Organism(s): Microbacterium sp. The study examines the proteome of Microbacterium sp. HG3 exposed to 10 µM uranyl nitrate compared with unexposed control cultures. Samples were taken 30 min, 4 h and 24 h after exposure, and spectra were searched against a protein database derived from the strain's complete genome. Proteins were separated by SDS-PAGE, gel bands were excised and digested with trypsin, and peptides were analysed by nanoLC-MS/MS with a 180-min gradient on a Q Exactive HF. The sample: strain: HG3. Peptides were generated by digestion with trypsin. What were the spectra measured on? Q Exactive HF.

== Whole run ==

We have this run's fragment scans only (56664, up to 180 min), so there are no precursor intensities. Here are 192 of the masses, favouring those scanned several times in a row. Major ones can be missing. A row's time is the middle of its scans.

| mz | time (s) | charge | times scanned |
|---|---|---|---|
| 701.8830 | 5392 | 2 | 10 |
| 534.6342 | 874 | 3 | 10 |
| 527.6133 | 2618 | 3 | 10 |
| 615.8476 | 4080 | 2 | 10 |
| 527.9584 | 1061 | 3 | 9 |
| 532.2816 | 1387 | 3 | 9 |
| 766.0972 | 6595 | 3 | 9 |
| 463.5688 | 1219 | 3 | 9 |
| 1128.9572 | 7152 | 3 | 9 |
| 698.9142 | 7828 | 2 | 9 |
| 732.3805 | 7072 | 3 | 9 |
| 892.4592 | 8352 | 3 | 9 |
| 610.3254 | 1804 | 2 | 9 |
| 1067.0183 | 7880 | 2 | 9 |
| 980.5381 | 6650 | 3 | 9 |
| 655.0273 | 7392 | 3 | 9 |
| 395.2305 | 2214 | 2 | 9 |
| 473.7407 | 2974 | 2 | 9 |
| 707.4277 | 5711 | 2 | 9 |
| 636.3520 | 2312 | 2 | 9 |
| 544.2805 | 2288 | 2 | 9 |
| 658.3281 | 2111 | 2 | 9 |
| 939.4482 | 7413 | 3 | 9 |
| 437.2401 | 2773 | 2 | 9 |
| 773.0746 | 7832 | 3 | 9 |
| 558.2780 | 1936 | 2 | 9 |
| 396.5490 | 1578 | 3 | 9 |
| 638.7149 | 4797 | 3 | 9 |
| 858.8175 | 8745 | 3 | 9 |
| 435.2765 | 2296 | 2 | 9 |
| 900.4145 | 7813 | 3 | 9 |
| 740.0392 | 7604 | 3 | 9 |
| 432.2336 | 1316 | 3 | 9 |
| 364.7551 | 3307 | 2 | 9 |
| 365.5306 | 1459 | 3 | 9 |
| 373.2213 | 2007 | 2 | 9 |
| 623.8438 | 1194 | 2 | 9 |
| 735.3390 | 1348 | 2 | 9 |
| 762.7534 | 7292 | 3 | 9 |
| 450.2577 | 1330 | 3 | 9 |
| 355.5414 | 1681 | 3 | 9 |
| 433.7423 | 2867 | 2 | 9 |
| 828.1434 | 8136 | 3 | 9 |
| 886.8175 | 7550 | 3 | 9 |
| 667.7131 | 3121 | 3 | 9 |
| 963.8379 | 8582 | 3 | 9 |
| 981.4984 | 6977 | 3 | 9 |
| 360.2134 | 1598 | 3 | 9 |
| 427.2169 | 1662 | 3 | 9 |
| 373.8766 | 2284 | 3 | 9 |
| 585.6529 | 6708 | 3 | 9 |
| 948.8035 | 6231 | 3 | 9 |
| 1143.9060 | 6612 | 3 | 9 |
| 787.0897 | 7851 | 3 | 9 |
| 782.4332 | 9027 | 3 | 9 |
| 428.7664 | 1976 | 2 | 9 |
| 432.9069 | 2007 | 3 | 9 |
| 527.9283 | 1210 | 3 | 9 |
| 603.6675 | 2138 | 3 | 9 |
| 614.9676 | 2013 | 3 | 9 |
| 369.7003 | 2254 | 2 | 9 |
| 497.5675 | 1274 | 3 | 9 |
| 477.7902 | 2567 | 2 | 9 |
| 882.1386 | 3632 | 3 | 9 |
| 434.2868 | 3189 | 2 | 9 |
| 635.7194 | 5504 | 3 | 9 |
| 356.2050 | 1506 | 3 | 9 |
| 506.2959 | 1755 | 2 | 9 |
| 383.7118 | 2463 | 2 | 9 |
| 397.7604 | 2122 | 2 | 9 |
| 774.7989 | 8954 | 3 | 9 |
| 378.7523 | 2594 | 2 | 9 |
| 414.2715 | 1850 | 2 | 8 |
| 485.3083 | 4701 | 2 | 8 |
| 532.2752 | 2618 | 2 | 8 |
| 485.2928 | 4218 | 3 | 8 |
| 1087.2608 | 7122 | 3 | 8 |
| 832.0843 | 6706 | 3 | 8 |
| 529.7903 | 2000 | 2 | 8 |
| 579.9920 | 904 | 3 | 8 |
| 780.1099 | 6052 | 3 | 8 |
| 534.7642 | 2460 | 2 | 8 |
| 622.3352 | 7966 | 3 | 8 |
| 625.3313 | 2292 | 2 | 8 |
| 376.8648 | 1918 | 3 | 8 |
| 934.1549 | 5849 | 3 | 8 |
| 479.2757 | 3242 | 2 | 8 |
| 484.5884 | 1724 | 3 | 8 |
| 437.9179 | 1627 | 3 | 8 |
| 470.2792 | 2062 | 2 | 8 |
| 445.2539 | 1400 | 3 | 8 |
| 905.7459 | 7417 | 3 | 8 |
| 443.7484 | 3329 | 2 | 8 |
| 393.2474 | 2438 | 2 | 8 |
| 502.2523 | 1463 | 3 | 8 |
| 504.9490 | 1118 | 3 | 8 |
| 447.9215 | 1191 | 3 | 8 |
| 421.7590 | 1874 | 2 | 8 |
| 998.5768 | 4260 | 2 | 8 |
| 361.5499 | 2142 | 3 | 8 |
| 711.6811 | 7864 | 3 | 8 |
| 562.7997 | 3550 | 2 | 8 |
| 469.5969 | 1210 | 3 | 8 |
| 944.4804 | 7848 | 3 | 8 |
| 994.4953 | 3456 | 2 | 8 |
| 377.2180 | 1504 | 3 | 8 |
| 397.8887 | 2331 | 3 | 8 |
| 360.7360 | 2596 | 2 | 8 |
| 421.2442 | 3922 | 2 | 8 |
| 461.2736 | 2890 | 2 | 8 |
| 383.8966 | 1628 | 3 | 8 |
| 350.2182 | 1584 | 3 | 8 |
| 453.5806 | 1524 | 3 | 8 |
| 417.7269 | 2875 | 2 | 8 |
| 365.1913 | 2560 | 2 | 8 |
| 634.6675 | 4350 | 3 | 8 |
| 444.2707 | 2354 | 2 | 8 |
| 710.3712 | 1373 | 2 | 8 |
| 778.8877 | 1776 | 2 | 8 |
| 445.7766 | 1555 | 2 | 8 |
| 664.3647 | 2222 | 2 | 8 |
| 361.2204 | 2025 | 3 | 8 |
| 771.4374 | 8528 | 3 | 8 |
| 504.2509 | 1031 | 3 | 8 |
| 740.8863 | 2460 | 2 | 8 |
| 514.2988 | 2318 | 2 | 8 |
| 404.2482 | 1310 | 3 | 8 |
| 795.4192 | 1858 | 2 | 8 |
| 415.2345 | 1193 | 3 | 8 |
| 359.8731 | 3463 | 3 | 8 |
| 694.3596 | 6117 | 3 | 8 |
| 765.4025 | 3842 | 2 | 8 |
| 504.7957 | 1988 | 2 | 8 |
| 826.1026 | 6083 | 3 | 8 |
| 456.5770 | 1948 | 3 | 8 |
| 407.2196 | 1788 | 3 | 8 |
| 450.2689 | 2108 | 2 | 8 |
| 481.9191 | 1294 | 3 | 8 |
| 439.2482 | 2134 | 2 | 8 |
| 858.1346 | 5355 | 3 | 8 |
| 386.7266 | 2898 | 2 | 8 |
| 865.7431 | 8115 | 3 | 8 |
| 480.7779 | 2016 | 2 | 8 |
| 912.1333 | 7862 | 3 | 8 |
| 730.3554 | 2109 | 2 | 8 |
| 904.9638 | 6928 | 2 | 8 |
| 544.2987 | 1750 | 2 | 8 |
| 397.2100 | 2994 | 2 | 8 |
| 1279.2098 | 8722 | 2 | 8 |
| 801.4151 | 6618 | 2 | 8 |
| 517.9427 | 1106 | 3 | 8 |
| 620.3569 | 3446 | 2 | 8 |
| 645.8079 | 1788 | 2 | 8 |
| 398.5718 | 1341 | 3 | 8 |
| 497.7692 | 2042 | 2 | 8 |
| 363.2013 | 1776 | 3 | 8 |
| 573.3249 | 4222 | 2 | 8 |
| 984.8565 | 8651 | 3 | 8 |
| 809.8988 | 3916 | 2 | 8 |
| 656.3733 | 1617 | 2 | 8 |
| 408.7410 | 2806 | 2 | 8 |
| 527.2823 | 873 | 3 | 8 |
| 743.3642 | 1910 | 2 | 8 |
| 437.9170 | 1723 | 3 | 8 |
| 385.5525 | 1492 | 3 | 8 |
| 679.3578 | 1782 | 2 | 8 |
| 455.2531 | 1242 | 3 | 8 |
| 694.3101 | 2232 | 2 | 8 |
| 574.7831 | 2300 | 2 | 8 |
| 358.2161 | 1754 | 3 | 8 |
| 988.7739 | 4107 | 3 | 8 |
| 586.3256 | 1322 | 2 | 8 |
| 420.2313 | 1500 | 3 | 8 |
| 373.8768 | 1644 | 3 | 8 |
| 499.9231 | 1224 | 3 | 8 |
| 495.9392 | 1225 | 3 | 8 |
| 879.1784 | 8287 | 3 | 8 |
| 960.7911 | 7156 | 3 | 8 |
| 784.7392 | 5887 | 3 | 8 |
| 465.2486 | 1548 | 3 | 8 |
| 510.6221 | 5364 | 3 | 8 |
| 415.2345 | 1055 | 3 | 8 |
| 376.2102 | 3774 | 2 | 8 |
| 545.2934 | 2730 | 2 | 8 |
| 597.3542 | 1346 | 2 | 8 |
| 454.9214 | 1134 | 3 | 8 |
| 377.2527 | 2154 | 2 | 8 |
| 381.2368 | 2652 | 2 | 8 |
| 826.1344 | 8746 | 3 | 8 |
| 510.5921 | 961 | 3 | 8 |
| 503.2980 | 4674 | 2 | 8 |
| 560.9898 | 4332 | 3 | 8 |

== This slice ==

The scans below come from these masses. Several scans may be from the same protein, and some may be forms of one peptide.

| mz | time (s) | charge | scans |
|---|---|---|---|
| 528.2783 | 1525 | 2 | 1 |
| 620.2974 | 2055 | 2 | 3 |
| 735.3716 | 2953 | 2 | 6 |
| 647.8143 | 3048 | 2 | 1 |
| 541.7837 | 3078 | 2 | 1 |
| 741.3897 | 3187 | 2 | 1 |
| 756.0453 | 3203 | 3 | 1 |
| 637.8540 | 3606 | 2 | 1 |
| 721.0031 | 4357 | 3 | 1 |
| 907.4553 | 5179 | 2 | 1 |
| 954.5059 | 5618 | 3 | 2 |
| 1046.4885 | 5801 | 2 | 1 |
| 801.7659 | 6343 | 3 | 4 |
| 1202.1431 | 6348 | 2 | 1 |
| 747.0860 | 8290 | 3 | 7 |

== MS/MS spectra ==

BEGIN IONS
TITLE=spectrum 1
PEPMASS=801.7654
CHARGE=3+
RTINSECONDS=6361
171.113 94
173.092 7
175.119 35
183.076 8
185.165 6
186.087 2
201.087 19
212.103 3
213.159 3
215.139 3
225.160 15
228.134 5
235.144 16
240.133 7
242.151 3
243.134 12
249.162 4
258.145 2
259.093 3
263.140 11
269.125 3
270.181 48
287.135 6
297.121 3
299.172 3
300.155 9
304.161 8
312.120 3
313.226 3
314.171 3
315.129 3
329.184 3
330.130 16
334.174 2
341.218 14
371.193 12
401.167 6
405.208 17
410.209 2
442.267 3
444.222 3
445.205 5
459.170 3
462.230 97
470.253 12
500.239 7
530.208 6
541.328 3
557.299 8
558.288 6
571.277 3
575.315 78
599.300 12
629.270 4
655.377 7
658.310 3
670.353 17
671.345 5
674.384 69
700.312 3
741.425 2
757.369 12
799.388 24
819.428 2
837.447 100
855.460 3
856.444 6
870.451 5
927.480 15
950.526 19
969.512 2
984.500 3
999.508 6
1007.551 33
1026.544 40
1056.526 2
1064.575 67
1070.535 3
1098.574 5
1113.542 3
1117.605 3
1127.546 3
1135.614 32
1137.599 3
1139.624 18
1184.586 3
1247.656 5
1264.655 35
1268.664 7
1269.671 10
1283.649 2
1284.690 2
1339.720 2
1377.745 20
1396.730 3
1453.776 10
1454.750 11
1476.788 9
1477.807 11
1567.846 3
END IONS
Assignments: b2 at 171.113, internal AE-CO at 173.092, y1 at 175.119, internal AE-H2O at 183.076, internal VI-CO at 185.165, internal AGG at 186.087, internal AE at 201.087, internal VI at 213.159, internal IE-CO at 215.139, internal GGL at 228.134, internal YV-CO at 235.144, internal EK-H2O at 240.133, internal IE at 243.134, internal EK at 258.145, internal EE at 259.093, internal YV at 263.140, b3 at 270.181, y2-NH3 at 287.135, internal AGGL at 299.172, internal VAE at 300.155, y2 at 304.161, internal AEE-H2O at 312.120, a4 at 313.226, internal IEA at 314.171, internal EAGG at 315.129, y6-NH3++ at 329.184, internal AEE at 330.130, internal GLY at 334.174, b4 at 341.218, internal IEAG at 371.193, internal AEEA at 401.167, y3 at 405.208, a5 at 442.267, y4-H2O at 444.222, y4-NH3 at 445.205, internal EEAE at 459.170, y4 at 462.230, b5 at 470.253, y5-H2O at 557.299, y5-NH3 at 558.288, y5 at 575.315, b6 at 599.300, b7 at 670.353, y6 at 674.384, b8 at 799.388, y7-H2O at 819.428, y7 at 837.447, b17-H2O++ at 856.444, b9 at 927.480, y8 at 950.526, y9 at 1007.551, b10 at 1026.544, y10 at 1064.575, y11-H2O at 1117.605, y11 at 1135.614, b11 at 1139.624, y12 at 1264.655, b12 at 1268.664, b12 13C at 1269.671, b13 at 1339.720, y13 at 1377.745, b14 at 1396.730, b15 at 1453.776, y14 at 1476.788
Sequences that fit:
1. AVVAEEAEKVIEAGGLYVLGTER - confident

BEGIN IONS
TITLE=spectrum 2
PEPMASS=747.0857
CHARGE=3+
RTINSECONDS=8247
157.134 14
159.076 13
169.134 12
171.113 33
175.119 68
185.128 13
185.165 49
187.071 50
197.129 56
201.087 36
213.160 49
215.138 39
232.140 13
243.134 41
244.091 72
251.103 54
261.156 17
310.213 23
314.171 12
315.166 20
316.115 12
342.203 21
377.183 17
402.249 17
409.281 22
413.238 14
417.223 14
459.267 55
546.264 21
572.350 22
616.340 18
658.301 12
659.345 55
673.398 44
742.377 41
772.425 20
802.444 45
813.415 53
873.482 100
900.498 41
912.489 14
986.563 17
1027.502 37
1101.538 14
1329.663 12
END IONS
Assignments: y1 at 175.119, a2 at 185.165, b2 at 213.160, y2 at 232.140, internal LEA at 314.171, b3 at 342.203, b4 at 413.238, y4 at 417.223, y5 at 546.264, y6 at 659.345, y7 at 772.425, y16-NH3++ at 813.415, y8 at 900.498
Sequences that fit:
1. VLEAIAVALSDSAVQIIEANGR - fairly confident
Further peaks fit a co-eluting peptide: AGFTPGTDIALGLDVAATEFFK, 3+, precursor 747.72. Ions: b4 at 377.183, y6 at 742.377, y8 at 912.489, b14 at 1329.663

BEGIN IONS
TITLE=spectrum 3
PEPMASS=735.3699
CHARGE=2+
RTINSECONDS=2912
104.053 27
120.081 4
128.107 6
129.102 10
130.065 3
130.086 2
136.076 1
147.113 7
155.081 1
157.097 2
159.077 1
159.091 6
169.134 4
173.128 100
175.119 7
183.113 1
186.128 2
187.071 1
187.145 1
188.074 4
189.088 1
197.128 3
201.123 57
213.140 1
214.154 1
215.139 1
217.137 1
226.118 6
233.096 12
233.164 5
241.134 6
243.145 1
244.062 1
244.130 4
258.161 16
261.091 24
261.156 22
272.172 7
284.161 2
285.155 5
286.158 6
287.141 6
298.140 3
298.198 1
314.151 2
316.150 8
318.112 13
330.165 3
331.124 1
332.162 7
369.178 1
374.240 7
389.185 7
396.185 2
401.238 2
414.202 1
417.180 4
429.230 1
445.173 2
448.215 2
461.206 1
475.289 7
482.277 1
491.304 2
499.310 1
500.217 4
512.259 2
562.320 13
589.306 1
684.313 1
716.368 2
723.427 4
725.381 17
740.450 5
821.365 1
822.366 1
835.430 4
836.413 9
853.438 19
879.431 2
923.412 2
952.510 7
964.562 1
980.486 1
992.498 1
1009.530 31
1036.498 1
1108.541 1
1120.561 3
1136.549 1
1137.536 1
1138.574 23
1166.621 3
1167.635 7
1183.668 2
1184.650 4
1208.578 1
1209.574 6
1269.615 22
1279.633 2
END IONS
Assignments: Imm-M at 104.053, y1-H2O at 129.102, y1-NH3 at 130.086, Imm-Y at 136.076, y1 at 147.113, internal GV at 157.097, internal EG-CO at 159.077, a2 at 173.128, b2-H2O at 183.113, internal EG at 187.071, internal TI-CO at 187.145, internal ST at 189.088, internal TI-H2O at 197.128, b2 at 201.123, internal TI at 215.139, internal ME-CO at 233.096, y2-H2O at 243.145, y2-NH3 at 244.130, internal ME at 261.091, y2 at 261.156, internal GVQ at 285.155, b3-H2O at 314.151, internal MEG at 318.112, b3 at 332.162, y3 at 374.240, internal EGVQ at 414.202, internal MEGV at 417.180, b4 at 461.206, y4 at 475.289, b5-H2O at 500.217, y5 at 562.320, y6 at 725.381, y7-H2O at 835.430, y7-NH3 at 836.413, y7 at 853.438, y8 at 952.510, y9-NH3 at 992.498, y9 at 1009.530, y10-H2O at 1120.561, y10 at 1138.574, b11 at 1209.574, y11 at 1269.615
Sequences that fit:
1. SIMEGVQYSTINK - confident

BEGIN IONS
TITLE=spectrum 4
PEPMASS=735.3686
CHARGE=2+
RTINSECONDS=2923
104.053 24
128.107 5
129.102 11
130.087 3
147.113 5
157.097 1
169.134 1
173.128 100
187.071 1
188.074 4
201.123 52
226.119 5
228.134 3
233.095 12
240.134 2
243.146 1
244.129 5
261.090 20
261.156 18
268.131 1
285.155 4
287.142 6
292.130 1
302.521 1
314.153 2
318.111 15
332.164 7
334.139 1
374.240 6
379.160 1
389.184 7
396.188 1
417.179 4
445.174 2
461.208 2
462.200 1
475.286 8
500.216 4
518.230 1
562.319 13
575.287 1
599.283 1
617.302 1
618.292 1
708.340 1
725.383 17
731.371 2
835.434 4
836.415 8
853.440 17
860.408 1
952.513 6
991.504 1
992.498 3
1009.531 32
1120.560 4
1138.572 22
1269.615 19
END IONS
The same precursor as scan 3 and at about the same time. Recurring here: that scan's y4, y5, y6, y7, y8, y9, y10 and y11.
Assignments: Imm-M at 104.053, y1-H2O at 129.102, y1-NH3 at 130.087, y1 at 147.113, internal GV at 157.097, a2 at 173.128, internal EG at 187.071, b2 at 201.123, internal VQ at 228.134, internal ME-CO at 233.095, y2-H2O at 243.146, y2-NH3 at 244.129, internal ME at 261.090, y2 at 261.156, internal GVQ at 285.155, internal QY at 292.130, b3-H2O at 314.153, internal MEG at 318.111, b3 at 332.164, y3 at 374.240, internal QYS at 379.160, internal MEGV at 417.179, b4 at 461.208, y4 at 475.286, b5-H2O at 500.216, b5 at 518.230, y5 at 562.319, b6-H2O at 599.283, b6 at 617.302, y6 at 725.383, y7-H2O at 835.434, y7-NH3 at 836.415, y7 at 853.440, y8 at 952.513, y9-NH3 at 992.498, y9 at 1009.531, y10-H2O at 1120.560, y10 at 1138.572, y11 at 1269.615
Sequences that fit:
1. SIMEGVQYSTINK - confident

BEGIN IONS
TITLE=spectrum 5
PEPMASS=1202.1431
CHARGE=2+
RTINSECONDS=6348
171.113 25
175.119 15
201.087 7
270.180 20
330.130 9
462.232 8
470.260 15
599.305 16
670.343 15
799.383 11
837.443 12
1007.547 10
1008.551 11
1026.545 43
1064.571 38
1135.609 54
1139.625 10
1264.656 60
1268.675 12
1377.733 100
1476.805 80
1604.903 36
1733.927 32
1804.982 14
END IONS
Same neutral mass as scan 1, at another charge and at about the same time. The peaks in common include scan 1's y4, y7, y9, y10, y11, y12, y13 and y14.
Assignments: b2 at 171.113, y1 at 175.119, internal AE at 201.087, b3 at 270.180, internal AEE at 330.130, y4 at 462.232, b5 at 470.260, b6 at 599.305, b7 at 670.343, b8 at 799.383, y7 at 837.443, y9 at 1007.547, b10-H2O at 1008.551, b10 at 1026.545, y10 at 1064.571, y11 at 1135.609, b11 at 1139.625, y12 at 1264.656, b12 at 1268.675, y13 at 1377.733, y14 at 1476.805, y15 at 1604.903, y16 at 1733.927, y17 at 1804.982
Sequences that fit:
1. AVVAEEAEKVIEAGGLYVLGTER - confident

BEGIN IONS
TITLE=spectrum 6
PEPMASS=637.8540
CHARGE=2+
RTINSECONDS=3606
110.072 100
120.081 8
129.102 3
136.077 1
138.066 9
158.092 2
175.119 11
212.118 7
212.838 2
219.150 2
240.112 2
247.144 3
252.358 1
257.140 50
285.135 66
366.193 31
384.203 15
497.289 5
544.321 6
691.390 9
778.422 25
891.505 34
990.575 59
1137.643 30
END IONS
Assignments: Imm-H at 110.072, Imm-F at 120.081, y1-NH3 at 158.092, y1 at 175.119, internal FV-CO at 219.150, internal FV at 247.144, a2 at 257.140, b2 at 285.135, b3 at 384.203, b4 at 497.289, y6 at 544.321, y7 at 691.390, y8 at 778.422, y9 at 891.505, y10 at 990.575, y11 at 1137.643
Sequences that fit:
1. HFVISFGGGVVR - confident

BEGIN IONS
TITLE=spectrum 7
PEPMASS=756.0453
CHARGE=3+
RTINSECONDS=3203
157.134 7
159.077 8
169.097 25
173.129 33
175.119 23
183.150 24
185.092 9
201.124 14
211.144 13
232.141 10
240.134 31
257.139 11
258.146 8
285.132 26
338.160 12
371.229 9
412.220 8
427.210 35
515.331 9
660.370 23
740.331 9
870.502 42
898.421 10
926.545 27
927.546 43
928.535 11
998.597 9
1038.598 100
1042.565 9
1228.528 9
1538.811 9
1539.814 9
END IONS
Assignments: internal TG at 159.077, internal AP at 169.097, y1 at 175.119, internal PI-CO at 183.150, internal PS at 185.092, internal PI at 211.144, y2 at 232.141, internal AAP at 240.134, a2 at 257.139, b2 at 285.132, b3-H2O at 338.160, b4 at 427.210, y6 at 660.370, b7 at 740.331, y8 at 870.502, y10 at 1038.598, b13 at 1228.528
Sequences that fit:
1. HFAAPSETGGDGTPAPIIEVSGR - fairly confident
Further peaks fit a co-eluting peptide: VTGLVEKPAQEDAPSNLAVIGR, 3+, precursor 755.41. Ions: b2 at 201.124, b3 at 258.146, b4 at 371.229, y5 at 515.331, y9 at 926.545

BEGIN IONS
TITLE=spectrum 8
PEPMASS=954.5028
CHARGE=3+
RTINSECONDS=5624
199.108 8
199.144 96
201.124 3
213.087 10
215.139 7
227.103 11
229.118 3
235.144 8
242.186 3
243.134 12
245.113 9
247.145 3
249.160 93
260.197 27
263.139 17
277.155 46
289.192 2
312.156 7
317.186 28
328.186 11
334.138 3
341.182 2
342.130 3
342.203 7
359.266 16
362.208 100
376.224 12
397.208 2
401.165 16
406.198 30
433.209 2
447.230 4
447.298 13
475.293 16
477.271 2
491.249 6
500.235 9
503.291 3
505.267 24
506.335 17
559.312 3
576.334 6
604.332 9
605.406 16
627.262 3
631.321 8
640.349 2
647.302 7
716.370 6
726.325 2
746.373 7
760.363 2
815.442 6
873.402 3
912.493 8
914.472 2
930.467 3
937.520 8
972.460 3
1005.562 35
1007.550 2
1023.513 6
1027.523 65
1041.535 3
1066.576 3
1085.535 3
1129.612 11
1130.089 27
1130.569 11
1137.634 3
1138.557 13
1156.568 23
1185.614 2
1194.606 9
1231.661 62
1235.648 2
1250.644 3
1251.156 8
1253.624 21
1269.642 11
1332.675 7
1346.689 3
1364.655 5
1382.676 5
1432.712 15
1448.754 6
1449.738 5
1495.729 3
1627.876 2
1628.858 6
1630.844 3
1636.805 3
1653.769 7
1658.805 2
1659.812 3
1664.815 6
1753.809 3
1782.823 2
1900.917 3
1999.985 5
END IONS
Assignments: b2 at 199.144, y2-H2O at 242.186, y2 at 260.197, internal PDV at 312.156, internal EPD at 342.130, y3 at 359.266, b3 at 362.208, internal VYI at 376.224, internal PAID at 397.208, internal PSTD at 401.165, internal YIE at 406.198, a4 at 447.298, b4 at 475.293, internal PSTDV at 500.235, y9++ at 503.291, internal VYIE at 505.267, y4 at 506.335, b5 at 604.332, y5 at 605.406, internal PEPSTD at 627.262, internal PDVYR at 631.321, internal PSTDVF at 647.302, y9 at 1005.562, y11 at 1231.661, y22++ at 1250.644, y12 at 1346.689, y15 at 1627.876, b14 at 1630.844
Sequences that fit:
1. VVYIEPDVYRPAIDPEPSTDVFVLK - confident

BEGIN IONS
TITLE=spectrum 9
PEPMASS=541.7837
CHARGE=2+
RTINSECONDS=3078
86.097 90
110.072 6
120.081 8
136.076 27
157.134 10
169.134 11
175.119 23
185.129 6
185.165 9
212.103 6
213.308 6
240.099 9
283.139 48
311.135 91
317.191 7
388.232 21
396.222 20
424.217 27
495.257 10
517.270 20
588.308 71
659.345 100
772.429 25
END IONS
Assignments: Imm-L/I at 86.097, internal AL-CO at 157.134, y1 at 175.119, internal AL at 185.129, a3 at 212.103, b3 at 240.099, a4 at 283.139, b4 at 311.135, y3 at 317.191, y4 at 388.232, a5 at 396.222, b5 at 424.217, b6 at 495.257, y5 at 517.270, y6 at 588.308, y7 at 659.345, y8 at 772.429
Sequences that fit:
1. [-17.0265]-QGAALAAEAAAR - confident

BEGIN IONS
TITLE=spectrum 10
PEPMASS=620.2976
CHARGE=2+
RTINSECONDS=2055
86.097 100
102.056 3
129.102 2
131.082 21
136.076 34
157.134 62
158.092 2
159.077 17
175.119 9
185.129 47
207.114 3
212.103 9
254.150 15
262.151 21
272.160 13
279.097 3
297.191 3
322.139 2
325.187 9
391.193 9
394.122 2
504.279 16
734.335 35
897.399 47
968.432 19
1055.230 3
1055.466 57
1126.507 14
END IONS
Assignments: Imm-L/I at 86.097, Imm-E at 102.056, internal AS-CO at 131.082, Imm-Y at 136.076, a2 at 157.134, y1-NH3 at 158.092, internal AS at 159.077, y1 at 175.119, b2 at 185.129, b3-H2O at 254.150, y2 at 262.151, b3 at 272.160, internal YD at 279.097, internal SAY at 322.139, b4-H2O at 325.187, y3 at 391.193, internal YDD at 394.122, y4 at 504.279, y6 at 734.335, y7 at 897.399, y8 at 968.432, y9 at 1055.466, y10 at 1126.507
Sequences that fit:
1. LASAYDDIESR - confident

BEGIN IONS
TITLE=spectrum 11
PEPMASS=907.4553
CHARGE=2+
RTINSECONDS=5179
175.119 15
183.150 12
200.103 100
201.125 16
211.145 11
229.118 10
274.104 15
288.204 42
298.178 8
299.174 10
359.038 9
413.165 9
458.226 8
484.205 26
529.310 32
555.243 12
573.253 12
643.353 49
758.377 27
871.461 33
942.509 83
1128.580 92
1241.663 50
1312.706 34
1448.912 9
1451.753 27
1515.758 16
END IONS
Assignments: y1 at 175.119, a2 at 201.125, b2 at 229.118, internal SDA at 274.104, b4-H2O at 413.165, b5-H2O at 484.205, y5 at 529.310, b6-H2O at 555.243, b6 at 573.253, y6 at 643.353, y7 at 758.377, y8 at 871.461, y9 at 942.509, y10 at 1128.580, y11 at 1241.663, y12 at 1312.706
Sequences that fit:
1. EVSDAALWALDNPGISR - confident

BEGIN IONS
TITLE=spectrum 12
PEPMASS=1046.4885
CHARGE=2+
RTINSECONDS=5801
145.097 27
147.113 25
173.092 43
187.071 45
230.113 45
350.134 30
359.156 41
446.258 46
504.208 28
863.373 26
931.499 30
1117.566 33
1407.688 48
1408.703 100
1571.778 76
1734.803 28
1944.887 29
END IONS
Assignments: a2 at 145.097, y1 at 147.113, b2 at 173.092, internal GE at 187.071, b3 at 230.113, internal GEY at 350.134, b4 at 359.156, y4 at 446.258, b5-H2O at 504.208, y13 at 1407.688
Sequences that fit:
1. TAGEYYSGFADWNAIGELK - fairly confident

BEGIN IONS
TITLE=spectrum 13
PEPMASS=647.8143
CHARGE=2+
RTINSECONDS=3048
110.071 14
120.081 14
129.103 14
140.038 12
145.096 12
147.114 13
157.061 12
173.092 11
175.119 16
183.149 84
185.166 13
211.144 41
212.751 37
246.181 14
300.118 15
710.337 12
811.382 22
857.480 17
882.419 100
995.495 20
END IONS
Assignments: y1-H2O at 129.103, y1 at 147.114, y2 at 246.181, b3 at 300.118, y6 at 710.337, y7 at 811.382, y8 at 882.419, y9 at 995.495
Sequences that fit:
1. SDPLATYEGDVK - confident

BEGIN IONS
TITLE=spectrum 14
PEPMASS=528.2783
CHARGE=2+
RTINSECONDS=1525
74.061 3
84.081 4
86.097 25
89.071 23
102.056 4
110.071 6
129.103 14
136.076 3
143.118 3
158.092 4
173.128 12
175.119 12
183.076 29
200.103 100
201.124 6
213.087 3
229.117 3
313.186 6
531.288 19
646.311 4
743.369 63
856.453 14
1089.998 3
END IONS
Assignments: Imm-L/I at 86.097, Imm-E at 102.056, y1-NH3 at 158.092, y1 at 175.119, b2-NH3 at 183.076, b2 at 200.103, internal PD at 213.087, b3 at 313.186, y4 at 531.288, y5 at 646.311, y6 at 743.369, y7 at 856.453
Sequences that fit:
1. AQLPDVQER - confident

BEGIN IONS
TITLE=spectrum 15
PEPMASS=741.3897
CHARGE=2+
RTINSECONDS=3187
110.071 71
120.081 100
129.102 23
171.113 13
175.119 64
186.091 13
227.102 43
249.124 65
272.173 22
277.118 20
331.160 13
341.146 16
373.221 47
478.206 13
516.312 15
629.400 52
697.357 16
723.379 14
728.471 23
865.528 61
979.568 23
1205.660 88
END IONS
Assignments: Imm-H at 110.071, Imm-F at 120.081, y1 at 175.119, internal EP at 227.102, a2 at 249.124, b2 at 277.118, internal PEN at 341.146, internal PENH at 478.206, y4 at 516.312, y5 at 629.400, y6 at 728.471, y7 at 865.528, y8 at 979.568, y10 at 1205.660
Sequences that fit:
1. FEPENHVLEIVR - confident

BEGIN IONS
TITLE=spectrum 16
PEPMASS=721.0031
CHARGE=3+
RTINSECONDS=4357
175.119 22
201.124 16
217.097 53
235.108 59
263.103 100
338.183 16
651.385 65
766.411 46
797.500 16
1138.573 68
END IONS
Assignments: y1 at 175.119, internal TV at 201.124, a2 at 235.108, b2 at 263.103, y2 at 338.183, y5 at 651.385, y6 at 766.411, y10 at 1138.573
Sequences that fit:
1. FDLDSSDDKGSDLDLTVYR - fairly confident

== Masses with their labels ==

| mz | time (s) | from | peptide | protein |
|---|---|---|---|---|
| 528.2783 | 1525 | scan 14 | AQLPDVQER | - |
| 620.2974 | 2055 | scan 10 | LASAYDDIESR | RNA nucleotidyltransferase (A0A147F1A9) |
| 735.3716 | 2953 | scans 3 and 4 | SIMEGVQYSTINK | - |
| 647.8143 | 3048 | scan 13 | SDPLATYEGDVK | S8 family serine peptidase (A0AAD3X0M3) |
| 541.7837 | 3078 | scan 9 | [-17.0265]-QGAALAAEAAAR | - |
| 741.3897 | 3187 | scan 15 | FEPENHVLEIVR | - |
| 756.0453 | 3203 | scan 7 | HFAAPSETGGDGTPAPIIEVSGR | - |
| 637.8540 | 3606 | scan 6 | HFVISFGGGVVR | - |
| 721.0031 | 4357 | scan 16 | FDLDSSDDKGSDLDLTVYR | S8 family serine peptidase (A0AAD3X0M3) |
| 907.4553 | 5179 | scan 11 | EVSDAALWALDNPGISR | - |
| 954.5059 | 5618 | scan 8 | VVYIEPDVYRPAIDPEPSTDVFVLK | - |
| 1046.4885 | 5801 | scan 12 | TAGEYYSGFADWNAIGELK | - |
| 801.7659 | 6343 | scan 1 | AVVAEEAEKVIEAGGLYVLGTER | - |
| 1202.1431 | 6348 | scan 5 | AVVAEEAEKVIEAGGLYVLGTER | - |
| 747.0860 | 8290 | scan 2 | VLEAIAVALSDSAVQIIEANGR | - |

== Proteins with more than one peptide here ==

- Scans 13 and 16: 2 peptides of S8 family serine peptidase (F6W70_11985, A0AAD3X0M3, Microbacterium maritypicum). These scans cover residues 87-98 and 919-937 of its 1087 residues.